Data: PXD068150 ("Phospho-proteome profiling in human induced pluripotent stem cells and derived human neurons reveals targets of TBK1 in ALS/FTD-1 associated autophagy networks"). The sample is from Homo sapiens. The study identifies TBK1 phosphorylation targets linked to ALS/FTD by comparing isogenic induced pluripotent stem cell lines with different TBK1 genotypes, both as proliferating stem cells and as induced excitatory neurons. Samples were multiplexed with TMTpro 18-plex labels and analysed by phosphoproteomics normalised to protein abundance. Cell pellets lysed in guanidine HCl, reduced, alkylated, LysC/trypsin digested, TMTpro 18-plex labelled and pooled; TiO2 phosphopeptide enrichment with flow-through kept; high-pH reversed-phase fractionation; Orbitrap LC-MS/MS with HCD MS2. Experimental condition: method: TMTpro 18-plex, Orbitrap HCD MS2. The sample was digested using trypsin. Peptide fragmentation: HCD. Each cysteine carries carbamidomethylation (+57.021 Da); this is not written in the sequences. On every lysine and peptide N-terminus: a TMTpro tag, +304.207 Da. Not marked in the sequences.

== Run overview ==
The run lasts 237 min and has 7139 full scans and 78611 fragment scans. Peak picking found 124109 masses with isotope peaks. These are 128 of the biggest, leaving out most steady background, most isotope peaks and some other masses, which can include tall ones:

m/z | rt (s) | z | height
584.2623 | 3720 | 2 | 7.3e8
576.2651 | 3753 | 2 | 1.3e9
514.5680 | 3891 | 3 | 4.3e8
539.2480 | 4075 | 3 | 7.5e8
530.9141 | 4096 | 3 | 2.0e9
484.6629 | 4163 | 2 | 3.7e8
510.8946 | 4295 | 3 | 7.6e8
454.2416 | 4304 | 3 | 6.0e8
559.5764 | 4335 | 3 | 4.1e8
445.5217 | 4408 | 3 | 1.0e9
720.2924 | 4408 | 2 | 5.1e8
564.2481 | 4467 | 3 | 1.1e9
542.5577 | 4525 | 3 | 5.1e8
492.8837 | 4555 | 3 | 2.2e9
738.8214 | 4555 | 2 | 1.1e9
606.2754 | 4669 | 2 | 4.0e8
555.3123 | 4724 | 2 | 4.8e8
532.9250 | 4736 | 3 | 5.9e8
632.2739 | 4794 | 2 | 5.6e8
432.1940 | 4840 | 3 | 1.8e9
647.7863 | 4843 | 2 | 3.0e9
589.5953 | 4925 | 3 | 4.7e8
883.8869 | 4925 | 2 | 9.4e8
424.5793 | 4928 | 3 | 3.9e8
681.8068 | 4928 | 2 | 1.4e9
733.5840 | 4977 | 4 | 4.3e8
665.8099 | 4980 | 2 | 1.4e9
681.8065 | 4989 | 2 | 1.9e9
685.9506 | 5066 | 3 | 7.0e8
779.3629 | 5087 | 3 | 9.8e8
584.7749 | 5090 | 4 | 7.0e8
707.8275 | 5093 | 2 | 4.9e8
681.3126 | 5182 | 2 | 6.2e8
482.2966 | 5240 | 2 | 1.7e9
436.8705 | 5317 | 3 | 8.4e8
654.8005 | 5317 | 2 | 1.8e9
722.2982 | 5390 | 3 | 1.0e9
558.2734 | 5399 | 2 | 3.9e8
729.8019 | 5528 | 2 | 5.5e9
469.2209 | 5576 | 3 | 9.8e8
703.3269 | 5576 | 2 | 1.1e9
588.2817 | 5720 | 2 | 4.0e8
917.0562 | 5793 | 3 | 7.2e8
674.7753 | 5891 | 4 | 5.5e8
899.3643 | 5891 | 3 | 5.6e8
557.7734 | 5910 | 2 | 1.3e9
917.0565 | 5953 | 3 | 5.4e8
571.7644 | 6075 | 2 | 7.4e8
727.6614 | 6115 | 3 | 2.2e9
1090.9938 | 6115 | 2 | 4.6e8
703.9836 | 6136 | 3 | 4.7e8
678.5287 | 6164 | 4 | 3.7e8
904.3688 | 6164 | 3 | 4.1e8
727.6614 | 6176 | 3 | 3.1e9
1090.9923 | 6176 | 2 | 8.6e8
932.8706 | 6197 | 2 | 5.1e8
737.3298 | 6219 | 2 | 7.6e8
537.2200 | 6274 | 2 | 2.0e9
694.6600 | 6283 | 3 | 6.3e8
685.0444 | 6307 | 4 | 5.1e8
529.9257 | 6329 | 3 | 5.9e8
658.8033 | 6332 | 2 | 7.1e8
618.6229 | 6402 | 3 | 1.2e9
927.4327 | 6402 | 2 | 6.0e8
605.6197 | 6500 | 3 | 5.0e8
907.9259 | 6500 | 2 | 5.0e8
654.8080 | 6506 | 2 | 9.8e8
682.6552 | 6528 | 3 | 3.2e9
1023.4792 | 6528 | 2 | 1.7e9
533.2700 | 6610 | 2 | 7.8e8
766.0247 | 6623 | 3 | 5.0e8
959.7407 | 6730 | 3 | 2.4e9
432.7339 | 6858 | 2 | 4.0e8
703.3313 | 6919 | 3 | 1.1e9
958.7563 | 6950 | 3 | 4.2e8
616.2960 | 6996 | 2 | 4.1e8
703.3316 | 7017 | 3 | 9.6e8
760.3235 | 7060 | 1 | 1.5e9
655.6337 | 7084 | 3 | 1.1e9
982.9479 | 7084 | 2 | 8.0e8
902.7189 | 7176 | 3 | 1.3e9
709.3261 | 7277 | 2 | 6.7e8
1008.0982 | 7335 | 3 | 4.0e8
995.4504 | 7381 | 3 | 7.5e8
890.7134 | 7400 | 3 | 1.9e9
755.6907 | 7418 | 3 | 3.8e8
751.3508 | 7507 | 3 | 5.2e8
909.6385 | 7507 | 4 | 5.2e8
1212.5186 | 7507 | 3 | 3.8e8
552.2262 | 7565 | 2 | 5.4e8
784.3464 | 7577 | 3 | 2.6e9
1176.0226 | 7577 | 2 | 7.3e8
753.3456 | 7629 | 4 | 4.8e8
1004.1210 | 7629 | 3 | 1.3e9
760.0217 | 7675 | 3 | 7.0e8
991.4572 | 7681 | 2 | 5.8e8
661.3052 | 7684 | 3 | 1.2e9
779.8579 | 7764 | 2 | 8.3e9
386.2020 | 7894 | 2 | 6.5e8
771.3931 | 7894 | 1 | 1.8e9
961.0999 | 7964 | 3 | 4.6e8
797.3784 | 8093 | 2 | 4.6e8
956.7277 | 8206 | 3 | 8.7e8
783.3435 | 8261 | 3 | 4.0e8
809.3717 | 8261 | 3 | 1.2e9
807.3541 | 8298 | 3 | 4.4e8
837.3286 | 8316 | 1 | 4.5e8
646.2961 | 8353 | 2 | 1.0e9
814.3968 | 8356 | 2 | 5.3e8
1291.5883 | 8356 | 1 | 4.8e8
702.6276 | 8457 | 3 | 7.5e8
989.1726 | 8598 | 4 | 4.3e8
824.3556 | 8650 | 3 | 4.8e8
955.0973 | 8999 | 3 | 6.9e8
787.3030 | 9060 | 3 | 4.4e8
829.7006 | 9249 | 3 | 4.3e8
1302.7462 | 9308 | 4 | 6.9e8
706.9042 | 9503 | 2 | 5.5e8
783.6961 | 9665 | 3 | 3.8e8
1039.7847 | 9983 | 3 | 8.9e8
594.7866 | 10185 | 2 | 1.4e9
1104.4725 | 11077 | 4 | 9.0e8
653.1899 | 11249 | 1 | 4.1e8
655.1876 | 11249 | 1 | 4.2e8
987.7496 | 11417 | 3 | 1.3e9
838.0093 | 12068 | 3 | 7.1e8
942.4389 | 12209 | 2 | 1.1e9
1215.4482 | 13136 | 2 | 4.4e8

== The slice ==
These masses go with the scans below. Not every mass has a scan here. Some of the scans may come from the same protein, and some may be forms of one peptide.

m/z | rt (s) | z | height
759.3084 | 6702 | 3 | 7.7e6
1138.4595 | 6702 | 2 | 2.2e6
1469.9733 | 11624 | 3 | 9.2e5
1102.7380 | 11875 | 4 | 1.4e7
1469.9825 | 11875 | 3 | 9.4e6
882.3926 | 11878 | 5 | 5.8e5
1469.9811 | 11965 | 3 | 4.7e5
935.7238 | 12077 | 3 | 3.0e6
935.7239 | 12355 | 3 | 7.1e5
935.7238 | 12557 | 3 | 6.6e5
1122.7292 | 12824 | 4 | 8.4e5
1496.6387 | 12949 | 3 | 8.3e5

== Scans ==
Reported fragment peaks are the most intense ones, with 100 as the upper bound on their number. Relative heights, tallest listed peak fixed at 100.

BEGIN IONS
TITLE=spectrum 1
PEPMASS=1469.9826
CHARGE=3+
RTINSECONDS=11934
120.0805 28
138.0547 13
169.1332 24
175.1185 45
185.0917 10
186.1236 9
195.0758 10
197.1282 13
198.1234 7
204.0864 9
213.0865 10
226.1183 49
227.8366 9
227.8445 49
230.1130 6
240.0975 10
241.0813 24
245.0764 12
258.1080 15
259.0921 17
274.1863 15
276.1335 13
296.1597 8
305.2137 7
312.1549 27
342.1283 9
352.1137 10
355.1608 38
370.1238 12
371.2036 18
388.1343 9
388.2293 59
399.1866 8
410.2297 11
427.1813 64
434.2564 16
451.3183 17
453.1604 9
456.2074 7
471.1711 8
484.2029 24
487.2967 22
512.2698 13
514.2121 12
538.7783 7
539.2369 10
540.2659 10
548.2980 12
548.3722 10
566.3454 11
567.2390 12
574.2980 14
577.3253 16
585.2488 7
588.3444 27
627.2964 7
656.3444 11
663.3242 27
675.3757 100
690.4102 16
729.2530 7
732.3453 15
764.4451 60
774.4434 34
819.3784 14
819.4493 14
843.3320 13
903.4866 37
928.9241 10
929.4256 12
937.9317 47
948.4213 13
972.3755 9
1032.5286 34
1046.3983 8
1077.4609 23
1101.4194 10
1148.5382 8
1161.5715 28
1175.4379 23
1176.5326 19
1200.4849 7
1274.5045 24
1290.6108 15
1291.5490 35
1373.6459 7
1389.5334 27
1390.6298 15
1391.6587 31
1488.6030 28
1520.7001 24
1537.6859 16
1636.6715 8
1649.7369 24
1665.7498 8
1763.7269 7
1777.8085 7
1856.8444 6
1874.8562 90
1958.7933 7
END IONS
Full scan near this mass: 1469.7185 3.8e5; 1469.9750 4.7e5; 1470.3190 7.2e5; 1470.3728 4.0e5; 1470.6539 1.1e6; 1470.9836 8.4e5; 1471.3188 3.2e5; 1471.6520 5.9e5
Ion assignments: 120.0805: Imm-F | 169.1332: PV-CO internal | 175.1185: y1 | 185.0917: SP internal | 197.1282: PV internal | 198.1234: PQ-CO internal | 226.1183: PQ internal | 230.1130: QE-CO internal | 240.0975: QE-H2O internal | 241.0813: EE-H2O internal | 258.1080: QE internal | 259.0921: EE internal | 274.1863: y2 | 276.1335: FQ internal | 305.2137: tag ion | 312.1549: PVD internal | 355.1608: PQE internal | 370.1238: EEE-H2O internal | 371.2036: y3-NH3 | 388.1343: EEE internal | 388.2293: y3 | 399.1866: SPVD internal | 427.1813: PVDD internal | 434.2564: b1 | 484.2029: PQEE internal | 487.2967: y4 | 540.2659: PVDDI internal | 548.2980: b2 | 585.2488: PQEET internal | 588.3444: y5 | 663.3242: b3 | 675.3757: y6 | 732.3453: b4-H3PO4 | 774.4434: y7 | 819.3784: b5-H3PO4 | 903.4866: y8 | 928.9241: y16-H2O^2+ | 929.4256: y16-NH3^2+ | 937.9317: y16^2+ | 948.4213: b6-H3PO4 | 1032.5286: y9 | 1046.3983: b6 | 1077.4609: b7-H3PO4 | 1161.5715: y10 | 1175.4379: b7 | 1176.5326: b8-H3PO4 | 1274.5045: b8 | 1290.6108: y11 | 1291.5490: b9-H3PO4 | 1373.6459: y12-H2O | 1389.5334: b9 | 1390.6298: b10-H3PO4 | 1391.6587: y12 | 1488.6030: b10 | 1520.7001: y13 | 1537.6859: b11-H3PO4 | 1649.7369: y14 | 1665.7498: b12-H3PO4 | 1763.7269: b12 | 1777.8085: y15 | 1856.8444: y16-H2O | 1874.8562: y16
Match: ENDS[+79.9663]SEEVDVFQGSSPVDDIPQEETEEEEVSTVNVR 0.75 / ENDSS[+79.9663]EEVDVFQGSSPVDDIPQEETEEEEVSTVNVR 0.25
These differ only in where the modification sits.

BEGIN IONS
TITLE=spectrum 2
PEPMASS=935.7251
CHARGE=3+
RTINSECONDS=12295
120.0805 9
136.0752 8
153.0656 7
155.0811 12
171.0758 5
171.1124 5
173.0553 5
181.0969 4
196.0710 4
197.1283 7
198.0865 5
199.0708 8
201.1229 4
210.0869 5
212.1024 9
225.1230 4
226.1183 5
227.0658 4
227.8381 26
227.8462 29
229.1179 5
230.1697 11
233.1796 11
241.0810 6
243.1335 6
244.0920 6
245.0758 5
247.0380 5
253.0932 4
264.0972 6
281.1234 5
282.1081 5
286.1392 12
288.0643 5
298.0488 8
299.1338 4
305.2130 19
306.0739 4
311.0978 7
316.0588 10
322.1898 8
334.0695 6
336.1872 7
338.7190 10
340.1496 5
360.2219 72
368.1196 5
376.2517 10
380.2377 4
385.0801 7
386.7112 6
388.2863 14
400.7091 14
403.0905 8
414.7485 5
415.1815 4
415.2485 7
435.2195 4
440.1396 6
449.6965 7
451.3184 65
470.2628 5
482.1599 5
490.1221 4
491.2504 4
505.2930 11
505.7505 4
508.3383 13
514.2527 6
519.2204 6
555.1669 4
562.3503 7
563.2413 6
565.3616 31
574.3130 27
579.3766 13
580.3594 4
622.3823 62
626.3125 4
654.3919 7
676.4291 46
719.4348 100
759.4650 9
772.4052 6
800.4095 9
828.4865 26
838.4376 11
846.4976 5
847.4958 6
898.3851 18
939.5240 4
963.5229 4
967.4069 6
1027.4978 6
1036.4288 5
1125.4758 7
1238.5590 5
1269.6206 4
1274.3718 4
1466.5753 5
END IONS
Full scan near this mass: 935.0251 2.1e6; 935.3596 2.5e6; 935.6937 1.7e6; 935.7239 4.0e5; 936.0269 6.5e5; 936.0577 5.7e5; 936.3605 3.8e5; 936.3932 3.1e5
Ion assignments: 305.2130: tag ion | 338.7190: y3^2+ | 376.2517: b1 | 380.2377: y4-H3PO4^2+ | 451.3184: y1 | 505.2930: b2 | 562.3503: y2-NH3 | 574.3130: b3-H3PO4 | 579.3766: y2 | 676.4291: y3 | 759.4650: y4-H3PO4 | 800.4095: b5-H3PO4 | 846.4976: y5-H3PO4 | 898.3851: b5 | 967.4069: b6-H3PO4 | 1125.4758: b8-H3PO4 | 1238.5590: b9-H3PO4
Match: AES[+79.9663]PES[+79.9663]SAIES[+79.9663]TQST[+79.9663]PQK 0.40 / AES[+79.9663]PES[+79.9663]SAIEST[+79.9663]QST[+79.9663]PQK 0.25 / AES[+79.9663]PESS[+79.9663]AIES[+79.9663]TQST[+79.9663]PQK 0.20 / AES[+79.9663]PESS[+79.9663]AIEST[+79.9663]QST[+79.9663]PQK 0.10
These differ only in where the modification sits.

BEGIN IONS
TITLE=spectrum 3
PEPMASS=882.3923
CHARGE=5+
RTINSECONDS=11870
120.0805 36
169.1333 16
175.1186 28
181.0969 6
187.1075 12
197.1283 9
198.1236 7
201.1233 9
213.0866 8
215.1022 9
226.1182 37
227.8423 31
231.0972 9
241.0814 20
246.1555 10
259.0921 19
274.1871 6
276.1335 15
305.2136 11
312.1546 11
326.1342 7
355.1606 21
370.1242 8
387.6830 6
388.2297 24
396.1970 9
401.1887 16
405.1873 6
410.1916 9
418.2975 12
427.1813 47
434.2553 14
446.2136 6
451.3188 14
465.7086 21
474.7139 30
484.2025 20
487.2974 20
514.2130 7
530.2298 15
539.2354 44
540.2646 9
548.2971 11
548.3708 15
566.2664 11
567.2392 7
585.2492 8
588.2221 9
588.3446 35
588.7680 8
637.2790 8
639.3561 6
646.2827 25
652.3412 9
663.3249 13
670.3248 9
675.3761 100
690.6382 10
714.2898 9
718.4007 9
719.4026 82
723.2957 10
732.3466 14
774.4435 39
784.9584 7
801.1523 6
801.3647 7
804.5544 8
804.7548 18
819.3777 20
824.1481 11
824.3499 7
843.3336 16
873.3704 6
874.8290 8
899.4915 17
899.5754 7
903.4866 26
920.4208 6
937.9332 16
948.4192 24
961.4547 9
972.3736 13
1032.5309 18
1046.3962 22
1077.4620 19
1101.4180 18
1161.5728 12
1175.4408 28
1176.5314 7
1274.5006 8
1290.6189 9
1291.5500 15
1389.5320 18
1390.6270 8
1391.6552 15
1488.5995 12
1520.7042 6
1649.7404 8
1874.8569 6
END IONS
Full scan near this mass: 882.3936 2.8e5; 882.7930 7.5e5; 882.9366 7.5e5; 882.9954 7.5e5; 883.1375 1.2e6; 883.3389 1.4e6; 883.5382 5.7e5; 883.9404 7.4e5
Ion assignments: 120.0805: Imm-F | 169.1333: PV-CO internal | 175.1186: y1 | 187.1075: VS internal | 197.1283: PV internal | 198.1236: PQ-CO internal | 201.1233: TV internal | 213.0866: ET-H2O internal | 215.1022: VD internal | 226.1182: PQ internal | 231.0972: ET internal | 241.0814: EE-H2O internal | 259.0921: EE internal | 274.1871: y2 | 276.1335: FQ internal | 305.2136: tag ion | 312.1546: PVD internal | 355.1606: PQE internal | 388.2297: y3 | 427.1813: PVDD internal | 434.2553: b1 | 484.2025: PQEE internal | 487.2974: y4 | 540.2646: PVDDI internal | 548.2971: b2 | 585.2492: PQEET internal | 588.3446: y5 | 663.3249: b3 | 675.3761: y6 | 714.2898: PQEETE internal | 732.3466: b4-H3PO4 | 774.4435: y7 | 819.3777: b5-H3PO4 | 903.4866: y8 | 937.9332: y16^2+ | 948.4192: b6-H3PO4 | 1032.5309: y9 | 1046.3962: b6 | 1077.4620: b7-H3PO4 | 1161.5728: y10 | 1175.4408: b7 | 1176.5314: b8-H3PO4 | 1274.5006: b8 | 1290.6189: y11 | 1291.5500: b9-H3PO4 | 1389.5320: b9 | 1390.6270: b10-H3PO4 | 1391.6552: y12 | 1488.5995: b10 | 1520.7042: y13 | 1649.7404: y14 | 1874.8569: y16
Match: ENDS[+79.9663]SEEVDVFQGSSPVDDIPQEETEEEEVSTVNVR 0.80 / ENDSS[+79.9663]EEVDVFQGSSPVDDIPQEETEEEEVSTVNVR 0.15
These differ only in where the modification sits.

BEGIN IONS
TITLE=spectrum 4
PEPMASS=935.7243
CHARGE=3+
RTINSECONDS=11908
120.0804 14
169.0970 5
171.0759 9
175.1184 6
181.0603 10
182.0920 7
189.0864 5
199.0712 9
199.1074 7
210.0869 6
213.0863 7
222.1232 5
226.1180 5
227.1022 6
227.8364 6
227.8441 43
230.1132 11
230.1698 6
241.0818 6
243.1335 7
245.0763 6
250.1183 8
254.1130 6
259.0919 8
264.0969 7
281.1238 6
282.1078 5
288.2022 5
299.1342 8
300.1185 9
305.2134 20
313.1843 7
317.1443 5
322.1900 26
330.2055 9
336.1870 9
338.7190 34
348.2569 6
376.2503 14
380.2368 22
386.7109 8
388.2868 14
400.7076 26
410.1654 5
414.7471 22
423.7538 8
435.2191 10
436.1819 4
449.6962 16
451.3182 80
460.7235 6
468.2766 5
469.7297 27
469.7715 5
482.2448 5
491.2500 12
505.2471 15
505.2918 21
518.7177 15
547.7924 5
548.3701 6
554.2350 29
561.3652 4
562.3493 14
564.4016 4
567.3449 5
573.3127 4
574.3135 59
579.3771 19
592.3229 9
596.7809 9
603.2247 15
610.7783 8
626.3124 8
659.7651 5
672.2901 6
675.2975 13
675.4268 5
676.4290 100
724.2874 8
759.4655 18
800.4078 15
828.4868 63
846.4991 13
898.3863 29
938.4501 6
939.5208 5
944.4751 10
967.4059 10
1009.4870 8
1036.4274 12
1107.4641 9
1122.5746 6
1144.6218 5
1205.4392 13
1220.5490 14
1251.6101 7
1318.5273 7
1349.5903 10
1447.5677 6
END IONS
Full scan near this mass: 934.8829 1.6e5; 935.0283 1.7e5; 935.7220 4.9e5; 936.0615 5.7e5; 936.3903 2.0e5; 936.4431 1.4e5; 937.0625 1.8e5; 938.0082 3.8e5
Ion assignments: 299.1342: STQ-H2O internal | 305.2134: tag ion | 317.1443: STQ internal | 330.2055: y3-NH3^2+ | 338.7190: y3^2+ | 348.2569: a1 | 376.2503: b1 | 380.2368: y4-H3PO4^2+ | 423.7538: y5-H3PO4^2+ | 451.3182: y1 | 505.2918: b2 | 561.3652: y2-H2O | 562.3493: y2-NH3 | 574.3135: b3-H3PO4 | 579.3771: y2 | 672.2901: b3 | 676.4290: y3 | 759.4655: y4-H3PO4 | 800.4078: b5-H3PO4 | 846.4991: y5-H3PO4 | 898.3863: b5 | 944.4751: y5 | 967.4059: b6-H3PO4 | 1205.4392: b8-H3PO4 | 1318.5273: b9-H3PO4 | 1447.5677: b10-H3PO4
Match: AES[+79.9663]PES[+79.9663]S[+79.9663]AIESTQST[+79.9663]PQK 0.98

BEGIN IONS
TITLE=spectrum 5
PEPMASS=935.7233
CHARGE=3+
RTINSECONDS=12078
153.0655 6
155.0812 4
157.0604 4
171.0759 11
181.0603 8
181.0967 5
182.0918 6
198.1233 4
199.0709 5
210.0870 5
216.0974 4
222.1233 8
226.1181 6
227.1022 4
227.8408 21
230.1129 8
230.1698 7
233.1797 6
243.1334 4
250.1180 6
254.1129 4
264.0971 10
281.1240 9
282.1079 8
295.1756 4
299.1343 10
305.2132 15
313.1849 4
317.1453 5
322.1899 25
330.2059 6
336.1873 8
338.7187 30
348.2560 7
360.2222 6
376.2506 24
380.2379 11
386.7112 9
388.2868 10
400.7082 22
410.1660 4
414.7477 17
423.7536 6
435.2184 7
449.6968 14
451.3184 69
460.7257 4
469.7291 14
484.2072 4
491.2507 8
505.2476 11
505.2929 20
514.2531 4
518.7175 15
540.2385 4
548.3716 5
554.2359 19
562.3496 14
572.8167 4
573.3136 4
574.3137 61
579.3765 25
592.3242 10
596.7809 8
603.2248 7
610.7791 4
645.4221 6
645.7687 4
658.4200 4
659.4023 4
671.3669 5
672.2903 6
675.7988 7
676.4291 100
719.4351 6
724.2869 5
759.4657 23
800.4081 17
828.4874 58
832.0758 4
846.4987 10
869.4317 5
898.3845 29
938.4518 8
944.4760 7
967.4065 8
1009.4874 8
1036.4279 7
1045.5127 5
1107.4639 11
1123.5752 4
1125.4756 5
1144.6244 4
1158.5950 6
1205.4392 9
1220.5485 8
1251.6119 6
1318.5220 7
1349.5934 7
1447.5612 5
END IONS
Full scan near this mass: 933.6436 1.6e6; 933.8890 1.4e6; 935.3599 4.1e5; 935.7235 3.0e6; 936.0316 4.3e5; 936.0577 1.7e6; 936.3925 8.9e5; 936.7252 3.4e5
The same precursor as scan 4, but 3 min later. Shared peaks include that scan's b2, b3, b5, y1, y2, y3, y3^2+ and y5.
Ion assignments: 198.1233: PQ-CO internal | 216.0974: QS internal | 226.1181: PQ internal | 227.1022: PE internal | 230.1129: TQ internal | 243.1334: IE internal | 299.1343: STQ-H2O internal | 305.2132: tag ion | 317.1453: STQ internal | 330.2059: y3-NH3^2+ | 338.7187: y3^2+ | 348.2560: a1 | 376.2506: b1 | 380.2379: y4-H3PO4^2+ | 423.7536: y5-H3PO4^2+ | 451.3184: y1 | 505.2929: b2 | 562.3496: y2-NH3 | 574.3137: b3-H3PO4 | 579.3765: y2 | 658.4200: y3-H2O | 659.4023: y3-NH3 | 671.3669: b4-H3PO4 | 672.2903: b3 | 676.4291: y3 | 759.4657: y4-H3PO4 | 800.4081: b5-H3PO4 | 846.4987: y5-H3PO4 | 898.3845: b5 | 944.4760: y5 | 967.4065: b6-H3PO4 | 1205.4392: b8-H3PO4 | 1318.5220: b9-H3PO4 | 1447.5612: b10-H3PO4
Match: AES[+79.9663]PES[+79.9663]S[+79.9663]AIESTQST[+79.9663]PQK 0.95

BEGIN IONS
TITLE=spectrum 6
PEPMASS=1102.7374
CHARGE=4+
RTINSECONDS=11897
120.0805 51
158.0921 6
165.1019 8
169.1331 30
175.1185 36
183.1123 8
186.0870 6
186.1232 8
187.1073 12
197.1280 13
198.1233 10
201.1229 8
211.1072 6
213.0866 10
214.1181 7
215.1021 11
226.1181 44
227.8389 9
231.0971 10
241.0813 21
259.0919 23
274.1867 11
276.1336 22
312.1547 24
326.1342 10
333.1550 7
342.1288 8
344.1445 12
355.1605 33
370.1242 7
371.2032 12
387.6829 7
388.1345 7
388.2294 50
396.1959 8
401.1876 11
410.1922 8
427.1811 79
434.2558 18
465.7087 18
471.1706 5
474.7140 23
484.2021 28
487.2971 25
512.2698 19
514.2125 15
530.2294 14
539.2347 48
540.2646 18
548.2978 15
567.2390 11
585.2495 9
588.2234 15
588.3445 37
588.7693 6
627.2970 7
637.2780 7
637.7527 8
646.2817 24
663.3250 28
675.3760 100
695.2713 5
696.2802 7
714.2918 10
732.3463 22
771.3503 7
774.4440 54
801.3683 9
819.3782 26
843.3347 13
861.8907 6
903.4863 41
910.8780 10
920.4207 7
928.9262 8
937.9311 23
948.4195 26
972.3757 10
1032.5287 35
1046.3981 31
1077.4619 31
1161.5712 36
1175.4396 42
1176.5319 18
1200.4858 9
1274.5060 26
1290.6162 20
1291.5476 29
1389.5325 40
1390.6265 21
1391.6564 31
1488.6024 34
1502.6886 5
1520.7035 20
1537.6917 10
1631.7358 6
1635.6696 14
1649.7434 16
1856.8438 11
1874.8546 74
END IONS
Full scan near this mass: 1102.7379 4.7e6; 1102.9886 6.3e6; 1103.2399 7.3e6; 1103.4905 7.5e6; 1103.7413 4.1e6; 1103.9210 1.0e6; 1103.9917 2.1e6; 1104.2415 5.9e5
Ion assignments: 120.0805: Imm-F | 158.0921: y1-NH3 | 169.1331: PV-CO internal | 175.1185: y1 | 183.1123: TV-H2O internal | 186.0870: QG internal | 186.1232: VN-CO internal | 187.1073: VS internal | 197.1280: PV internal | 198.1233: PQ-CO internal | 201.1229: TV internal | 213.0866: ET-H2O internal | 214.1181: VN internal | 215.1021: VD internal | 226.1181: PQ internal | 231.0971: ET internal | 241.0813: EE-H2O internal | 259.0919: EE internal | 274.1867: y2 | 276.1336: FQ internal | 312.1547: PVD internal | 326.1342: EVD-H2O internal | 333.1550: FQG internal | 344.1445: EVD internal | 355.1605: PQE internal | 370.1242: EEE-H2O internal | 371.2032: y3-NH3 | 388.1345: EEE internal | 388.2294: y3 | 427.1811: PVDD internal | 434.2558: b1 | 484.2021: PQEE internal | 487.2971: y4 | 540.2646: PVDDI internal | 548.2978: b2 | 585.2495: PQEET internal | 588.3445: y5 | 663.3250: b3 | 675.3760: y6 | 714.2918: PQEETE internal | 732.3463: b4-H3PO4 | 774.4440: y7 | 819.3782: b5-H3PO4 | 903.4863: y8 | 928.9262: y16-H2O^2+ | 937.9311: y16^2+ | 948.4195: b6-H3PO4 | 1032.5287: y9 | 1046.3981: b6 | 1077.4619: b7-H3PO4 | 1161.5712: y10 | 1175.4396: b7 | 1176.5319: b8-H3PO4 | 1274.5060: b8 | 1290.6162: y11 | 1291.5476: b9-H3PO4 | 1389.5325: b9 | 1390.6265: b10-H3PO4 | 1391.6564: y12 | 1488.6024: b10 | 1502.6886: y13-H2O | 1520.7035: y13 | 1537.6917: b11-H3PO4 | 1631.7358: y14-H2O | 1635.6696: b11 | 1649.7434: y14 | 1856.8438: y16-H2O | 1874.8546: y16
Match: ENDS[+79.9663]SEEVDVFQGSSPVDDIPQEETEEEEVSTVNVR 0.85 / ENDSS[+79.9663]EEVDVFQGSSPVDDIPQEETEEEEVSTVNVR 0.15
These differ only in where the modification sits.

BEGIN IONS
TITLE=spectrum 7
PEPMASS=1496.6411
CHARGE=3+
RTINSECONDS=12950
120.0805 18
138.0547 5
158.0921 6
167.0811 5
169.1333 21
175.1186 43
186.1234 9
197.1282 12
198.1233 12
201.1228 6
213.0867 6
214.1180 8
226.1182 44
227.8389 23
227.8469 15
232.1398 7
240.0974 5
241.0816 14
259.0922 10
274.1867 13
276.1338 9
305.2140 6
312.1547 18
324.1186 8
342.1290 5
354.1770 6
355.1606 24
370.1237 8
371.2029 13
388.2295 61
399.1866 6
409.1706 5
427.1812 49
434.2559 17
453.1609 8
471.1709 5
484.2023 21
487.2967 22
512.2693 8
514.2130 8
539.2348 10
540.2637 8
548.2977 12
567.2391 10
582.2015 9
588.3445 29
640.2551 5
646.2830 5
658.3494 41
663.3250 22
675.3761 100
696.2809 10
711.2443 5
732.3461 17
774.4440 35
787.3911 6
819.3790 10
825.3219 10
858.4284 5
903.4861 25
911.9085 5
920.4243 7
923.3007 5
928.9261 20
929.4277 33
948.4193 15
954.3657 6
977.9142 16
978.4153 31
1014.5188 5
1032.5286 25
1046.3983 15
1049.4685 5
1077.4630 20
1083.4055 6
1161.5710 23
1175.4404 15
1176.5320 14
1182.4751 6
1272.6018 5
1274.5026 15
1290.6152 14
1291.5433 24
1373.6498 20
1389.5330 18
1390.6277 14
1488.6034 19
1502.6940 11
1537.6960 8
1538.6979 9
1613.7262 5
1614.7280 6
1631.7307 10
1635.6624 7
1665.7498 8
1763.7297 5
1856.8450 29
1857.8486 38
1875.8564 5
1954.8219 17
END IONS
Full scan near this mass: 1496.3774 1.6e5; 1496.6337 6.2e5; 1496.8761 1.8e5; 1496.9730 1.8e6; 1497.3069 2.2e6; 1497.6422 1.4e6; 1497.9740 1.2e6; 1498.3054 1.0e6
Compared with scan 6, the neutral mass is about 79.98 Da heavier. Recurring here: that scan's y4, y5, y6, y7, y8, y9, y10 and y11. Moved by the same mass, divided by the ion's charge: scan 6's y16 to 1954.8219, y16^2+ to 977.9142.
Ion assignments: 120.0805: Imm-F | 158.0921: y1-NH3 | 169.1333: PV-CO internal | 175.1186: y1 | 186.1234: VN-CO internal | 197.1282: PV internal | 198.1233: PQ-CO internal | 201.1228: TV internal | 214.1180: VN internal | 226.1182: PQ internal | 241.0816: EE-H2O internal | 259.0922: EE internal | 274.1867: y2 | 276.1338: FQ internal | 305.2140: tag ion | 312.1547: PVD internal | 355.1606: PQE internal | 371.2029: y3-NH3 | 388.2295: y3 | 399.1866: SPVD internal | 427.1812: PVDD internal | 434.2559: b1 | 484.2023: PQEE internal | 487.2967: y4 | 540.2637: PVDDI internal | 548.2977: b2 | 588.3445: y5 | 658.3494: y6-NH3 | 663.3250: b3 | 675.3761: y6 | 732.3461: b4-H3PO4 | 774.4440: y7 | 819.3790: b5-H3PO4 | 903.4861: y8 | 928.9261: y16-H3PO4^2+ | 929.4277: y16-H3PO4^2+ M+1 | 948.4193: b6-H3PO4 | 977.9142: y16^2+ | 978.4153: y16^2+ M+1 | 1014.5188: y9-H2O | 1032.5286: y9 | 1046.3983: b6 | 1077.4630: b7-H3PO4 | 1161.5710: y10 | 1175.4404: b7 | 1176.5320: b8-H3PO4 | 1272.6018: y11-H2O | 1274.5026: b8 | 1290.6152: y11 | 1373.6498: y12-H3PO4 | 1389.5330: b9 | 1390.6277: b10-H3PO4 | 1488.6034: b10 | 1502.6940: y13-H3PO4 | 1537.6960: b11-H3PO4 | 1538.6979: b11-H3PO4 M+1 | 1631.7307: y14-H3PO4 | 1635.6624: b11 | 1665.7498: b12-H3PO4 | 1763.7297: b12 | 1856.8450: y16-H3PO4 | 1857.8486: y16-H3PO4 M+1 | 1954.8219: y16
Match: ENDS[+79.9663]SEEVDVFQGSSPVDDIPQEET[+79.9663]EEEEVSTVNVR 0.70 / ENDSS[+79.9663]EEVDVFQGSSPVDDIPQEET[+79.9663]EEEEVSTVNVR 0.30
These differ only in where the modification sits.

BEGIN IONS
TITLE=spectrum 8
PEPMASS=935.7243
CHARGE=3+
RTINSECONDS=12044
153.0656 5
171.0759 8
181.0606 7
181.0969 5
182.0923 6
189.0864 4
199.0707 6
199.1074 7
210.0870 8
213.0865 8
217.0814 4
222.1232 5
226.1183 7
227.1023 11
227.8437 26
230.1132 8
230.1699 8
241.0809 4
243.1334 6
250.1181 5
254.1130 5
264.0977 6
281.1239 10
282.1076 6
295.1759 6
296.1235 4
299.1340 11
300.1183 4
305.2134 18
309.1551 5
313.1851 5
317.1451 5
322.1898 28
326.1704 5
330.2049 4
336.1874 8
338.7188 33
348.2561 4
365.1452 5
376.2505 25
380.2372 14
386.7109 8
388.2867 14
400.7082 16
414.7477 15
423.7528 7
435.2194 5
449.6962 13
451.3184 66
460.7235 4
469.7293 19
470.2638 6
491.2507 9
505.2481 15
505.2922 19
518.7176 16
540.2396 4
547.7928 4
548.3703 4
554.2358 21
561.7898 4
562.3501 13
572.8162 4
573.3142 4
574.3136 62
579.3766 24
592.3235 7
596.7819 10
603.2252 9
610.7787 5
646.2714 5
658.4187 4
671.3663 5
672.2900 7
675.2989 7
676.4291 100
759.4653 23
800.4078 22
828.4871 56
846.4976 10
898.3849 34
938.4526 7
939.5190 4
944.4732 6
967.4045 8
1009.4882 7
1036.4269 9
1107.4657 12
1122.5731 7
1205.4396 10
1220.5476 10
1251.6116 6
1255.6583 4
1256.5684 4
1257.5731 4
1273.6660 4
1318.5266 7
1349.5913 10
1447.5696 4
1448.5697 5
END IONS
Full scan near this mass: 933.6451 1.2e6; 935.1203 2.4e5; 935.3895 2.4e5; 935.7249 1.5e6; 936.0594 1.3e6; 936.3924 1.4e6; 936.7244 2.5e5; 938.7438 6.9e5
The same precursor as scan 4, but 2 min later. Shared peaks include scan 4's b2, b3, b5, y1, y2, y3, y3^2+ and y5.
Ion assignments: 171.0759: ST-H2O internal | 189.0864: ST internal | 199.0707: ES-H2O internal | 199.1074: PE-CO internal | 217.0814: ES internal | 226.1183: PQ internal | 227.1023: PE internal | 230.1132: TQ internal | 243.1334: IE internal | 299.1340: STQ-H2O internal | 305.2134: tag ion | 317.1451: STQ internal | 330.2049: y3-NH3^2+ | 338.7188: y3^2+ | 348.2561: a1 | 376.2505: b1 | 380.2372: y4-H3PO4^2+ | 423.7528: y5-H3PO4^2+ | 451.3184: y1 | 505.2922: b2 | 562.3501: y2-NH3 | 574.3136: b3-H3PO4 | 579.3766: y2 | 658.4187: y3-H2O | 671.3663: b4-H3PO4 | 672.2900: b3 | 676.4291: y3 | 759.4653: y4-H3PO4 | 800.4078: b5-H3PO4 | 846.4976: y5-H3PO4 | 898.3849: b5 | 944.4732: y5 | 967.4045: b6-H3PO4 | 1205.4396: b8-H3PO4 | 1318.5266: b9-H3PO4 | 1447.5696: b10-H3PO4 | 1448.5697: b10-H3PO4 M+1
Match: AES[+79.9663]PES[+79.9663]S[+79.9663]AIESTQST[+79.9663]PQK 0.98

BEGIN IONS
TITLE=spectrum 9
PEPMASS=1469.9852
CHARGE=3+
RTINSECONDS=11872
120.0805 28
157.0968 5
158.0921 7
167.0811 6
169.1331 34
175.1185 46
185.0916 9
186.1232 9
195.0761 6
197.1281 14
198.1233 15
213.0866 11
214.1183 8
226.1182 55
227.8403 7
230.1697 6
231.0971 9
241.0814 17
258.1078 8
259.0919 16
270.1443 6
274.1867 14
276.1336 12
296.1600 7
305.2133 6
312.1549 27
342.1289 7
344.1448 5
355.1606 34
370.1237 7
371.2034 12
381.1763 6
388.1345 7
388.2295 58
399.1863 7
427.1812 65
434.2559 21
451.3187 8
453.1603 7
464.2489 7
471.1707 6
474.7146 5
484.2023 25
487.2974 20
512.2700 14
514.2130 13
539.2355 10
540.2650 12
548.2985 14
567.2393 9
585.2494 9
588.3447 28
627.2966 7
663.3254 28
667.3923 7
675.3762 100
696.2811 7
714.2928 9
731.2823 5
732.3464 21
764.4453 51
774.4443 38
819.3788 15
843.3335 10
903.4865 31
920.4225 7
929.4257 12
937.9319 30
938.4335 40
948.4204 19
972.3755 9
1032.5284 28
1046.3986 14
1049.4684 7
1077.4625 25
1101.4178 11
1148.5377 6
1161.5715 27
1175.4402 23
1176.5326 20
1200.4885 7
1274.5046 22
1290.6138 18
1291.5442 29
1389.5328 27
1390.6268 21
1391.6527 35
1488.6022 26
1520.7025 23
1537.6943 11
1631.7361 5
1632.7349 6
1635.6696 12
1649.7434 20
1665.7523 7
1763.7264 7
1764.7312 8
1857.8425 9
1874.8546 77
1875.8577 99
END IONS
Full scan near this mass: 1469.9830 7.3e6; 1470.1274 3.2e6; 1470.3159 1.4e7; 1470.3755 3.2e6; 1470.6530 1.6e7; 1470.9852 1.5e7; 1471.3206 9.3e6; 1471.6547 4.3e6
Same neutral mass as scan 6, at another charge and at about the same time. Shared peaks include scan 6's y9, y10, y11, y12, y13, y14, y16 and y16^2+.
Ion assignments: 120.0805: Imm-F | 157.0968: SP-CO internal | 158.0921: y1-NH3 | 167.0811: SP-H2O internal | 169.1331: PV-CO internal | 175.1185: y1 | 185.0916: SP internal | 186.1232: VN-CO internal | 197.1281: PV internal | 198.1233: PQ-CO internal | 213.0866: ET-H2O internal | 214.1183: VN internal | 226.1182: PQ internal | 231.0971: ET internal | 241.0814: EE-H2O internal | 258.1078: QE internal | 259.0919: EE internal | 274.1867: y2 | 276.1336: FQ internal | 305.2133: tag ion | 312.1549: PVD internal | 344.1448: EVD internal | 355.1606: PQE internal | 370.1237: EEE-H2O internal | 371.2034: y3-NH3 | 388.1345: EEE internal | 388.2295: y3 | 399.1863: SPVD internal | 427.1812: PVDD internal | 434.2559: b1 | 484.2023: PQEE internal | 487.2974: y4 | 540.2650: PVDDI internal | 548.2985: b2 | 585.2494: PQEET internal | 588.3447: y5 | 663.3254: b3 | 675.3762: y6 | 714.2928: PQEETE internal | 732.3464: b4-H3PO4 | 774.4443: y7 | 819.3788: b5-H3PO4 | 903.4865: y8 | 929.4257: y16-NH3^2+ | 937.9319: y16^2+ | 938.4335: y16^2+ M+1 | 948.4204: b6-H3PO4 | 1032.5284: y9 | 1046.3986: b6 | 1077.4625: b7-H3PO4 | 1161.5715: y10 | 1175.4402: b7 | 1176.5326: b8-H3PO4 | 1274.5046: b8 | 1290.6138: y11 | 1389.5328: b9 | 1390.6268: b10-H3PO4 | 1391.6527: y12 | 1488.6022: b10 | 1520.7025: y13 | 1537.6943: b11-H3PO4 | 1631.7361: y14-H2O | 1632.7349: y14-H2O M+1 | 1635.6696: b11 | 1649.7434: y14 | 1665.7523: b12-H3PO4 | 1763.7264: b12 | 1764.7312: b12 M+1 | 1857.8425: y16-NH3 | 1874.8546: y16 | 1875.8577: y16 M+1
Match: ENDS[+79.9663]SEEVDVFQGSSPVDDIPQEETEEEEVSTVNVR 0.75 / ENDSS[+79.9663]EEVDVFQGSSPVDDIPQEETEEEEVSTVNVR 0.20
These differ only in where the modification sits.

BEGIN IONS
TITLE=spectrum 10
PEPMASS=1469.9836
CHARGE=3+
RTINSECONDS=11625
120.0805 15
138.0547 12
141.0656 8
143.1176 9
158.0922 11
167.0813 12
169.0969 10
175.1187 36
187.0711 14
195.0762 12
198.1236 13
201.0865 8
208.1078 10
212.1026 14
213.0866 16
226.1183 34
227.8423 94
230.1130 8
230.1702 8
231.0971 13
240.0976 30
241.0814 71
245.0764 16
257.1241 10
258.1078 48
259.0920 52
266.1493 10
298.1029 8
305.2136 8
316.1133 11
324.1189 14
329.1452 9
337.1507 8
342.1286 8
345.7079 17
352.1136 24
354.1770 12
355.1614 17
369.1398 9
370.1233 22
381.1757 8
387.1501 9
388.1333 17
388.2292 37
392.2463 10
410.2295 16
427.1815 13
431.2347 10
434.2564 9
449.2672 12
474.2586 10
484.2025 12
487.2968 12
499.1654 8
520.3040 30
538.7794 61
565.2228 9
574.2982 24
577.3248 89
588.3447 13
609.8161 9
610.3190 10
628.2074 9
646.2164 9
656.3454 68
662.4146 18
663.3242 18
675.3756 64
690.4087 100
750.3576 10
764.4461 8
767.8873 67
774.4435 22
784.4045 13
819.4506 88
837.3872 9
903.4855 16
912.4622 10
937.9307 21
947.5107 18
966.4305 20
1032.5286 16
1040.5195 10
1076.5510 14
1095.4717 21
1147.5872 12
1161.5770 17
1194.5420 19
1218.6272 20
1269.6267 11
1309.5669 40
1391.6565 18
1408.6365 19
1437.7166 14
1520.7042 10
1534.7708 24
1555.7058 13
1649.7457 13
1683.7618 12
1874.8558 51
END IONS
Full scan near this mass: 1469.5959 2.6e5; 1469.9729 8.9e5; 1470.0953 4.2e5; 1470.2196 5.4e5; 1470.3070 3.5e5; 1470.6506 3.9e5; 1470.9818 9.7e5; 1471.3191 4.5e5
Same neutral mass as scan 6, at another charge, but 5 min earlier. A modification may sit on another residue here, which would move the fragments between the two sites. The peaks in common include that scan's y8, y9, y10, y12, y13, y14, y16 and y16^2+.
Ion assignments: 120.0805: Imm-F | 158.0922: y1-NH3 | 175.1187: y1 | 305.2136: tag ion | 337.1507: PQE-H2O internal | 355.1614: PQE internal | 369.1398: QEE-H2O internal | 370.1233: EEE-H2O internal | 387.1501: QEE internal | 388.1333: EEE internal | 388.2292: y3 | 427.1815: PVDD internal | 434.2564: b1 | 484.2025: PQEE internal | 487.2968: y4 | 520.3040: a2 | 588.3447: y5 | 663.3242: b3 | 675.3756: y6 | 750.3576: b4 | 774.4435: y7 | 837.3872: b5 | 903.4855: y8 | 937.9307: y16^2+ | 966.4305: b6 | 1032.5286: y9 | 1095.4717: b7 | 1161.5770: y10 | 1194.5420: b8 | 1309.5669: b9 | 1391.6565: y12 | 1408.6365: b10 | 1520.7042: y13 | 1555.7058: b11 | 1649.7457: y14 | 1683.7618: b12 | 1874.8558: y16
Match: ENDSSEEVDVFQGSS[+79.9663]PVDDIPQEETEEEEVSTVNVR 0.80 / ENDSSEEVDVFQGS[+79.9663]SPVDDIPQEETEEEEVSTVNVR 0.15
These differ only in where the modification sits.

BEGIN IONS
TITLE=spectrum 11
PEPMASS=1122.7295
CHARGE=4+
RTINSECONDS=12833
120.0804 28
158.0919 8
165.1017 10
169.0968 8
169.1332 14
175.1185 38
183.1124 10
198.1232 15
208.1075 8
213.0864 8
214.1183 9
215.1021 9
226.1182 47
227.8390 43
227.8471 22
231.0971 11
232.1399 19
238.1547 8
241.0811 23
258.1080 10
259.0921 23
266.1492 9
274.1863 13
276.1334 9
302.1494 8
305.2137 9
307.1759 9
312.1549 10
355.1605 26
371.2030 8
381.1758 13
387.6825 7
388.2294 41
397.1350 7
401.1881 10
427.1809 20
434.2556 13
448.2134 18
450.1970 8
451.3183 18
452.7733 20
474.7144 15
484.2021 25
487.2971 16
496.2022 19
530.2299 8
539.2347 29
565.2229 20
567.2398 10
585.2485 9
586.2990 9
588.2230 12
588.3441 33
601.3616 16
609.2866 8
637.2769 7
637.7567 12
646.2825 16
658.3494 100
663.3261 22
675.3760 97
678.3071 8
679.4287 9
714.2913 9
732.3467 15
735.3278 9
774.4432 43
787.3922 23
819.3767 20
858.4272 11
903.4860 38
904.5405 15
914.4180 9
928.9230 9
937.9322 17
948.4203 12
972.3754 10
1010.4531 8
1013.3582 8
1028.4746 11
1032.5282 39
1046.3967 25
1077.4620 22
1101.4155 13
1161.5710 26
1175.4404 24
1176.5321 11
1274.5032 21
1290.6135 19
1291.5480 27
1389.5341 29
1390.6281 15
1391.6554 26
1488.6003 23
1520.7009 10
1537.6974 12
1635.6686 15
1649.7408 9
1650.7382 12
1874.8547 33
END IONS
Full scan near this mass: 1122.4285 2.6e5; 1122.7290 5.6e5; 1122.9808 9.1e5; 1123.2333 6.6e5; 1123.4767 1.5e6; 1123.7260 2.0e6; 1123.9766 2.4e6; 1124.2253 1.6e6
Relative to scan 6, this peptide measures about 79.97 Da heavier. The peaks in common include that scan's y9, y10, y11, y12, y13, y14, y16 and y16^2+.
Ion assignments: 120.0804: Imm-F | 158.0919: y1-NH3 | 175.1185: y1 | 198.1232: PQ-CO internal | 213.0864: ET-H2O internal | 214.1183: VN internal | 215.1021: VD internal | 226.1182: PQ internal | 231.0971: ET internal | 241.0811: EE-H2O internal | 258.1080: QE internal | 259.0921: EE internal | 274.1863: y2 | 276.1334: FQ internal | 305.2137: tag ion | 312.1549: PVD internal | 355.1605: PQE internal | 371.2030: y3-NH3 | 388.2294: y3 | 427.1809: PVDD internal | 434.2556: b1 | 484.2021: PQEE internal | 487.2971: y4 | 585.2485: PQEET internal | 588.3441: y5 | 658.3494: y6-NH3 | 663.3261: b3 | 675.3760: y6 | 714.2913: PQEETE internal | 732.3467: b4-H3PO4 | 774.4432: y7 | 819.3767: b5-H3PO4 | 903.4860: y8 | 928.9230: y16-H2O^2+ | 937.9322: y16^2+ | 948.4203: b6-H3PO4 | 1032.5282: y9 | 1046.3967: b6 | 1077.4620: b7-H3PO4 | 1161.5710: y10 | 1175.4404: b7 | 1176.5321: b8-H3PO4 | 1274.5032: b8 | 1290.6135: y11 | 1291.5480: b9-H3PO4 | 1389.5341: b9 | 1390.6281: b10-H3PO4 | 1391.6554: y12 | 1488.6003: b10 | 1520.7009: y13 | 1537.6974: b11-H3PO4 | 1635.6686: b11 | 1649.7408: y14 | 1650.7382: y14 M+1 | 1874.8547: y16
Match: ENDS[+79.9663]SEEVDVFQGSS[+79.9663]PVDDIPQEETEEEEVSTVNVR 0.60 / ENDSS[+79.9663]EEVDVFQGSS[+79.9663]PVDDIPQEETEEEEVSTVNVR 0.15 / ENDS[+79.9663]SEEVDVFQGS[+79.9663]SPVDDIPQEETEEEEVSTVNVR 0.15
These differ only in where the modification sits.

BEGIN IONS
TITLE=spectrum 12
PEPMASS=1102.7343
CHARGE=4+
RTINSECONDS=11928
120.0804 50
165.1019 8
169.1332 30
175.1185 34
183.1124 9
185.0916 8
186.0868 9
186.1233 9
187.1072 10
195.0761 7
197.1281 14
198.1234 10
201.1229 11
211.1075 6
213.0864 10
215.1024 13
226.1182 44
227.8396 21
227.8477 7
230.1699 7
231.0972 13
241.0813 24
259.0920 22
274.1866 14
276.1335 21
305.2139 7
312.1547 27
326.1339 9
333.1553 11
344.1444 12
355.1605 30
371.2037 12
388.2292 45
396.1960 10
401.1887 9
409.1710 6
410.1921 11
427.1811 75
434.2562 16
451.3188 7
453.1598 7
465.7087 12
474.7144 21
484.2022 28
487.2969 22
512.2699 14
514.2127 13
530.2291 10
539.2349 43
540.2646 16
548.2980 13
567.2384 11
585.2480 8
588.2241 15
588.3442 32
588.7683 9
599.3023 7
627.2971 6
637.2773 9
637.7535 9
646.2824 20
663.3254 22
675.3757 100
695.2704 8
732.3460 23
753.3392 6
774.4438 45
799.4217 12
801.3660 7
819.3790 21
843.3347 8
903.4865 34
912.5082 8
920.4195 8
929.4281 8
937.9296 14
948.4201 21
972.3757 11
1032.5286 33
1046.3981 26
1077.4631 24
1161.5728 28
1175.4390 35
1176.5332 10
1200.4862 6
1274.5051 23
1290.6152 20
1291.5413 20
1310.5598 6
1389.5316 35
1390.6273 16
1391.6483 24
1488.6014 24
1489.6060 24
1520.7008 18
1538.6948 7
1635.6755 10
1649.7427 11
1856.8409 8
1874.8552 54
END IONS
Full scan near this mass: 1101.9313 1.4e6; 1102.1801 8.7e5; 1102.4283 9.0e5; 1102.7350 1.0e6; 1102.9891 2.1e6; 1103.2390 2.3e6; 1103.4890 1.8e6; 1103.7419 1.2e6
The same precursor as scan 6. Recurring here: scan 6's y9, y10, y11, y12, y13, y14, y16 and y16^2+.
Ion assignments: 120.0804: Imm-F | 169.1332: PV-CO internal | 175.1185: y1 | 183.1124: TV-H2O internal | 185.0916: SP internal | 186.0868: QG internal | 187.1072: VS internal | 197.1281: PV internal | 198.1234: PQ-CO internal | 201.1229: TV internal | 213.0864: ET-H2O internal | 215.1024: VD internal | 226.1182: PQ internal | 231.0972: ET internal | 241.0813: EE-H2O internal | 259.0920: EE internal | 274.1866: y2 | 276.1335: FQ internal | 305.2139: tag ion | 312.1547: PVD internal | 326.1339: EVD-H2O internal | 333.1553: FQG internal | 344.1444: EVD internal | 355.1605: PQE internal | 371.2037: y3-NH3 | 388.2292: y3 | 427.1811: PVDD internal | 434.2562: b1 | 484.2022: PQEE internal | 487.2969: y4 | 540.2646: PVDDI internal | 548.2980: b2 | 585.2480: PQEET internal | 588.3442: y5 | 663.3254: b3 | 675.3757: y6 | 732.3460: b4-H3PO4 | 774.4438: y7 | 819.3790: b5-H3PO4 | 903.4865: y8 | 937.9296: y16^2+ | 948.4201: b6-H3PO4 | 1032.5286: y9 | 1046.3981: b6 | 1077.4631: b7-H3PO4 | 1161.5728: y10 | 1175.4390: b7 | 1176.5332: b8-H3PO4 | 1274.5051: b8 | 1290.6152: y11 | 1389.5316: b9 | 1390.6273: b10-H3PO4 | 1391.6483: y12 | 1488.6014: b10 | 1489.6060: b10 M+1 | 1520.7008: y13 | 1635.6755: b11 | 1649.7427: y14 | 1856.8409: y16-H2O | 1874.8552: y16
Match: ENDS[+79.9663]SEEVDVFQGSSPVDDIPQEETEEEEVSTVNVR 0.85 / ENDSS[+79.9663]EEVDVFQGSSPVDDIPQEETEEEEVSTVNVR 0.15
These differ only in where the modification sits.

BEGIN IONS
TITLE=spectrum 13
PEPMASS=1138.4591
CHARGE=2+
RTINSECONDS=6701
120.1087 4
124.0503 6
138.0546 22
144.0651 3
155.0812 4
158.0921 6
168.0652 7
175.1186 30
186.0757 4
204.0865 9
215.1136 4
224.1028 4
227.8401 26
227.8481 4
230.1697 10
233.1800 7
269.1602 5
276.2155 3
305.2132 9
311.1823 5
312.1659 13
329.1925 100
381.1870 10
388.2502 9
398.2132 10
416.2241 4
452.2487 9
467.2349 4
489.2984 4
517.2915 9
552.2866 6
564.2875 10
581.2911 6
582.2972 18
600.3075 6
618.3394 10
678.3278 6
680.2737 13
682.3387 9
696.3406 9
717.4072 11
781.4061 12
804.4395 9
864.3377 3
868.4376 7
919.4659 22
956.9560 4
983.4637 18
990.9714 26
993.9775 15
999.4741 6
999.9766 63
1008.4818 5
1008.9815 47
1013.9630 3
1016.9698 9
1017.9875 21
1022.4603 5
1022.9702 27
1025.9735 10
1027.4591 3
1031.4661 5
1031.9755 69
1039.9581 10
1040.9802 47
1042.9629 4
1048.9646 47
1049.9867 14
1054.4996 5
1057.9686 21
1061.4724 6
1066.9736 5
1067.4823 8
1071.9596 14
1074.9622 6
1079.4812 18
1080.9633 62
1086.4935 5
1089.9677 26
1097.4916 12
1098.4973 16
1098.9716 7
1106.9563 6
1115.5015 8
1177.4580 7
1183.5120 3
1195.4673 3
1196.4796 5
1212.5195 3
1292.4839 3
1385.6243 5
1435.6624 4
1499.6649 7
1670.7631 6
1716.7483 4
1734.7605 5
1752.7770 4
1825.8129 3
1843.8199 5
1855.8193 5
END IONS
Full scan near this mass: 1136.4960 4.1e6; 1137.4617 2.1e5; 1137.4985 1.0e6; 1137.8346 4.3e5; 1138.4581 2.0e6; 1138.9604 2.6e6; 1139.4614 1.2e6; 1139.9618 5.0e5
Ion assignments: 158.0921: y1-NH3 | 175.1186: y1 | 215.1136: y2-NH3 | 305.2132: tag ion | 311.1823: y3-H2O | 312.1659: y3-NH3 | 329.1925: y3 | 398.2132: y4-H2O | 416.2241: y4 | 452.2487: b1 | 517.2915: b2-CH4SO | 581.2911: b2 | 582.2972: y6-H3PO4 | 618.3394: b3-CH4SO | 680.2737: y6 | 682.3387: b3 | 696.3406: y7-H3PO4 | 717.4072: b4-CH4SO | 781.4061: b4 | 804.4395: b5-CH4SO | 868.4376: b5 | 919.4659: b6-CH4SO | 983.4637: b6 | 1054.4996: b7 | 1195.4673: y12-H3PO4 | 1196.4796: y12-H3PO4 M+1
Match: M[+15.9949]ETVSN[+0.9840]AS[+79.9663]SSSNPS[+79.9663]SPGR 0.90

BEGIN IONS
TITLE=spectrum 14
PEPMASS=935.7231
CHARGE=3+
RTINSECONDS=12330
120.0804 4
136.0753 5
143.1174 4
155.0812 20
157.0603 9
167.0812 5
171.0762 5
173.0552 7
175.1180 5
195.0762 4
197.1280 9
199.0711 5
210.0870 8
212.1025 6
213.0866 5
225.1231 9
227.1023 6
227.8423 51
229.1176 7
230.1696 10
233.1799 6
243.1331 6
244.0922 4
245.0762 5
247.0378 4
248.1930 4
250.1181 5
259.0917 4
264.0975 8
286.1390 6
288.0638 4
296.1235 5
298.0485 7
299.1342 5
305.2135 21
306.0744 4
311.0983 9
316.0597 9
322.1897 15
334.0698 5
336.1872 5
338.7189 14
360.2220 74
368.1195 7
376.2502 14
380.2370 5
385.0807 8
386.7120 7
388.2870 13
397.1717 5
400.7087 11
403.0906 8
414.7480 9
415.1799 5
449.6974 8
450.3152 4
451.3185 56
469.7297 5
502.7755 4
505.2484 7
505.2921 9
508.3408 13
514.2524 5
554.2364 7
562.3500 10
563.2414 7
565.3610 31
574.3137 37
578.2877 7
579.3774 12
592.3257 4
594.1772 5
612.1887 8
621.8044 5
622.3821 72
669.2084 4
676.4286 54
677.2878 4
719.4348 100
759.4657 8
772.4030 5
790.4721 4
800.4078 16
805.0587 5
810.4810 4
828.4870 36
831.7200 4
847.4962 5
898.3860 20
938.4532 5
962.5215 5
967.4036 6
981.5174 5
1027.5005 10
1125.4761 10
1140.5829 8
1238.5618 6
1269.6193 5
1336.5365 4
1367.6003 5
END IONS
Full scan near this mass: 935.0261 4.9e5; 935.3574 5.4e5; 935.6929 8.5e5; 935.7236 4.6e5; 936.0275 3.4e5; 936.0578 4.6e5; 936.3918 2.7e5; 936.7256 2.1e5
Ion assignments: 305.2135: tag ion | 338.7189: y3^2+ | 376.2502: b1 | 380.2370: y4-H3PO4^2+ | 451.3185: y1 | 505.2921: b2 | 562.3500: y2-NH3 | 574.3137: b3-H3PO4 | 578.2877: y7-H3PO4^2+ | 579.3774: y2 | 621.8044: y8-H3PO4^2+ | 676.4286: y3 | 759.4657: y4-H3PO4 | 800.4078: b5-H3PO4 | 898.3860: b5 | 967.4036: b6-H3PO4 | 1125.4761: b8-H3PO4 | 1238.5618: b9-H3PO4 | 1336.5365: b9 | 1367.6003: b10-H3PO4
Match: AES[+79.9663]PES[+79.9663]SAIESTQS[+79.9663]T[+79.9663]PQK 0.30 / AES[+79.9663]PES[+79.9663]SAIEST[+79.9663]QST[+79.9663]PQK 0.25 / AES[+79.9663]PESS[+79.9663]AIESTQS[+79.9663]T[+79.9663]PQK 0.15 / AES[+79.9663]PESS[+79.9663]AIEST[+79.9663]QST[+79.9663]PQK 0.15
These differ only in where the modification sits.

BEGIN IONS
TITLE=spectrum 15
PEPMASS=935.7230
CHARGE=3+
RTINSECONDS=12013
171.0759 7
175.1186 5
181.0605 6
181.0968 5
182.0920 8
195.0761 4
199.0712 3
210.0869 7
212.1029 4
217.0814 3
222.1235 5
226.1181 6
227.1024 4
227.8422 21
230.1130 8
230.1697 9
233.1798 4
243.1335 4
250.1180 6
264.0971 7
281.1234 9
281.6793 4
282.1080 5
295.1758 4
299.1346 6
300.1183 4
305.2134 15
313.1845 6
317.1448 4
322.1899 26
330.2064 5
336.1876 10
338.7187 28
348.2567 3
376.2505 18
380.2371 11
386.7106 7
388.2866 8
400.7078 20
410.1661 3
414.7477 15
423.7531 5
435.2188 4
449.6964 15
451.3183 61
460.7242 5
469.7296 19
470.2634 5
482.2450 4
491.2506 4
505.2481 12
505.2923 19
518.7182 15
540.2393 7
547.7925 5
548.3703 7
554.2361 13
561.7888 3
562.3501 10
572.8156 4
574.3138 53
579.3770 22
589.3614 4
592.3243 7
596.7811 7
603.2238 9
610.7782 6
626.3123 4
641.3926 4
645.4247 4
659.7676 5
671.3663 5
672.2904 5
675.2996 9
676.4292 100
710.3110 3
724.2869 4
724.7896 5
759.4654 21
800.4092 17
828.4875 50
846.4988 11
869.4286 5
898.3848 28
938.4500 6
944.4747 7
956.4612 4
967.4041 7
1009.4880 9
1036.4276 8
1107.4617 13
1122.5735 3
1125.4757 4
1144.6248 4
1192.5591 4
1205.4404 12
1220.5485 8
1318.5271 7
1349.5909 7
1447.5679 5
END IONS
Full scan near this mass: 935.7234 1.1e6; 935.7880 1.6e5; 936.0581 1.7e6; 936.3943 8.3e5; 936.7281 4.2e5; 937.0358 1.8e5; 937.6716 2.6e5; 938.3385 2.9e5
The same precursor as scan 5. Recurring here: scan 5's b2, b3, b5, y1, y2, y3, y3^2+ and y5.
Ion assignments: 199.0712: ES-H2O internal | 212.1029: TQ-H2O internal | 217.0814: ES internal | 226.1181: PQ internal | 227.1024: PE internal | 230.1130: TQ internal | 243.1335: IE internal | 281.6793: y2-NH3^2+ | 299.1346: STQ-H2O internal | 305.2134: tag ion | 317.1448: STQ internal | 330.2064: y3-NH3^2+ | 338.7187: y3^2+ | 348.2567: a1 | 376.2505: b1 | 380.2371: y4-H3PO4^2+ | 423.7531: y5-H3PO4^2+ | 451.3183: y1 | 505.2923: b2 | 562.3501: y2-NH3 | 574.3138: b3-H3PO4 | 579.3770: y2 | 671.3663: b4-H3PO4 | 672.2904: b3 | 676.4292: y3 | 759.4654: y4-H3PO4 | 800.4092: b5-H3PO4 | 846.4988: y5-H3PO4 | 898.3848: b5 | 944.4747: y5 | 967.4041: b6-H3PO4 | 1205.4404: b8-H3PO4 | 1318.5271: b9-H3PO4 | 1447.5679: b10-H3PO4
Match: AES[+79.9663]PES[+79.9663]S[+79.9663]AIESTQST[+79.9663]PQK 0.98

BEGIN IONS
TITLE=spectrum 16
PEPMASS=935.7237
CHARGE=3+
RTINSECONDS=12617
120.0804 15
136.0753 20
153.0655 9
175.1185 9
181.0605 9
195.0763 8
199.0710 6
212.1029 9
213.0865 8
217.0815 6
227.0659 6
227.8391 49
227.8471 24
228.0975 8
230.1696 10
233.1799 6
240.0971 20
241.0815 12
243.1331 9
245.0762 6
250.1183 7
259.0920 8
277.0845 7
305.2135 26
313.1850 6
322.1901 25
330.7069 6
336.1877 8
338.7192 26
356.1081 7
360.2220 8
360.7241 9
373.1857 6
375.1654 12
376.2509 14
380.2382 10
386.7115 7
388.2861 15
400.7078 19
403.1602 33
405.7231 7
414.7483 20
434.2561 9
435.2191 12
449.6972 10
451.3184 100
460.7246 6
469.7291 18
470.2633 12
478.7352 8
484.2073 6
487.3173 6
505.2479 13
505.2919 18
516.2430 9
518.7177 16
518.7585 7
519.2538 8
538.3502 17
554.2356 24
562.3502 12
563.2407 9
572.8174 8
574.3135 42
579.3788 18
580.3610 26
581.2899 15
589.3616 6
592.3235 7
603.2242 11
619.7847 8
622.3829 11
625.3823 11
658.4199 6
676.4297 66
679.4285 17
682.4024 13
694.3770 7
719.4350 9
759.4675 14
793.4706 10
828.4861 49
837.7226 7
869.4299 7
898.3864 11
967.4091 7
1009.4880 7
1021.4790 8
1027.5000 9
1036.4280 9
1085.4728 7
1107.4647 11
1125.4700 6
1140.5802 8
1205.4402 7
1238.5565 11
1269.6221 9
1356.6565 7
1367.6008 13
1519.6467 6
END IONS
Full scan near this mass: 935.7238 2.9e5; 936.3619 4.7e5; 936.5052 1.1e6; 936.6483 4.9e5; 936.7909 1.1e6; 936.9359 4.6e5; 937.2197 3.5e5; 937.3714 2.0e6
The same precursor as scan 5, but 9 min later. A modification may sit on another residue here, which would move the fragments between the two sites. Recurring here: that scan's b1, b2, b5, y1, y2, y3 and y3^2+.
Ion assignments: 305.2135: tag ion | 338.7192: y3^2+ | 376.2509: b1 | 380.2382: y4-H3PO4^2+ | 451.3184: y1 | 505.2919: b2 | 562.3502: y2-NH3 | 574.3135: b3-H3PO4 | 579.3788: y2 | 658.4199: y3-H2O | 676.4297: y3 | 759.4675: y4-H3PO4 | 898.3864: b5 | 967.4091: b6-H3PO4 | 1125.4700: b8-H3PO4 | 1205.4402: b8-H2O | 1238.5565: b9-H3PO4 | 1367.6008: b10-H3PO4
Match: AES[+79.9663]PES[+79.9663]SAIESTQS[+79.9663]T[+79.9663]PQK 0.50 / AES[+79.9663]PES[+79.9663]SAIES[+79.9663]TQST[+79.9663]PQK 0.25 / AES[+79.9663]PES[+79.9663]SAIEST[+79.9663]QST[+79.9663]PQK 0.20
These differ only in where the modification sits.

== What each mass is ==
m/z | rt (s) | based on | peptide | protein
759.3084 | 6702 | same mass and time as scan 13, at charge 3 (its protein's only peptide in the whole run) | M[+15.9949]ETVSN[+0.9840]AS[+79.9663]SSSNPS[+79.9663]SPGR | PDS5B (rests on one peptide)
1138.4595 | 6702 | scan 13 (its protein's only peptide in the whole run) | M[+15.9949]ETVSN[+0.9840]AS[+79.9663]SSSNPS[+79.9663]SPGR | PDS5B (rests on one peptide)
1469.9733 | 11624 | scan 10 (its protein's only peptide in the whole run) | ENDSSEEVDVFQGSS[+79.9663]PVDDIPQEETEEEEVSTVNVR (site uncertain) | PDS5B (rests on one peptide)
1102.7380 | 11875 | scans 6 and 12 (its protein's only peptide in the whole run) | ENDS[+79.9663]SEEVDVFQGSSPVDDIPQEETEEEEVSTVNVR (site uncertain) | PDS5B (rests on one peptide)
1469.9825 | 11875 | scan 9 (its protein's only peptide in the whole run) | ENDS[+79.9663]SEEVDVFQGSSPVDDIPQEETEEEEVSTVNVR (site uncertain) | PDS5B (rests on one peptide)
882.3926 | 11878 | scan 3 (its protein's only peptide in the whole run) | ENDS[+79.9663]SEEVDVFQGSSPVDDIPQEETEEEEVSTVNVR (site uncertain) | PDS5B (rests on one peptide)
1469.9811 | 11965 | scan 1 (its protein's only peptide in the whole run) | ENDS[+79.9663]SEEVDVFQGSSPVDDIPQEETEEEEVSTVNVR (site uncertain) | PDS5B (rests on one peptide)
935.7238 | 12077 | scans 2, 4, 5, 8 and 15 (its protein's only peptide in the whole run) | AES[+79.9663]PES[+79.9663]S[+79.9663]AIESTQST[+79.9663]PQK | PDS5B (rests on one peptide)
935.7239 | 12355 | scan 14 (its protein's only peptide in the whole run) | AES[+79.9663]PES[+79.9663]SAIESTQS[+79.9663]T[+79.9663]PQK (site uncertain) | PDS5B (rests on one peptide)
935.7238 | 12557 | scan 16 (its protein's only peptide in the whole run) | AES[+79.9663]PES[+79.9663]SAIESTQS[+79.9663]T[+79.9663]PQK (site uncertain) | PDS5B (rests on one peptide)
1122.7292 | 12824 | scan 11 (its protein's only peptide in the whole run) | ENDS[+79.9663]SEEVDVFQGSS[+79.9663]PVDDIPQEETEEEEVSTVNVR (site uncertain) | PDS5B (rests on one peptide)
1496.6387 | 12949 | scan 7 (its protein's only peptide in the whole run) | ENDS[+79.9663]SEEVDVFQGSSPVDDIPQEET[+79.9663]EEEEVSTVNVR (site uncertain) | PDS5B (rests on one peptide)

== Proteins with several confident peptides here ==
- Scans 1, 2, 3, 4, 5, 6, 7, 8, 9, 10, 11, 12, 13, 14, 15 and 16: 3 peptides of Sister chromatid cohesion protein PDS5 homolog B (PDS5B, Q9NTI5). These scans cover residues 1152-1169, 1356-1373 and 1403-1438 of its 1447 residues.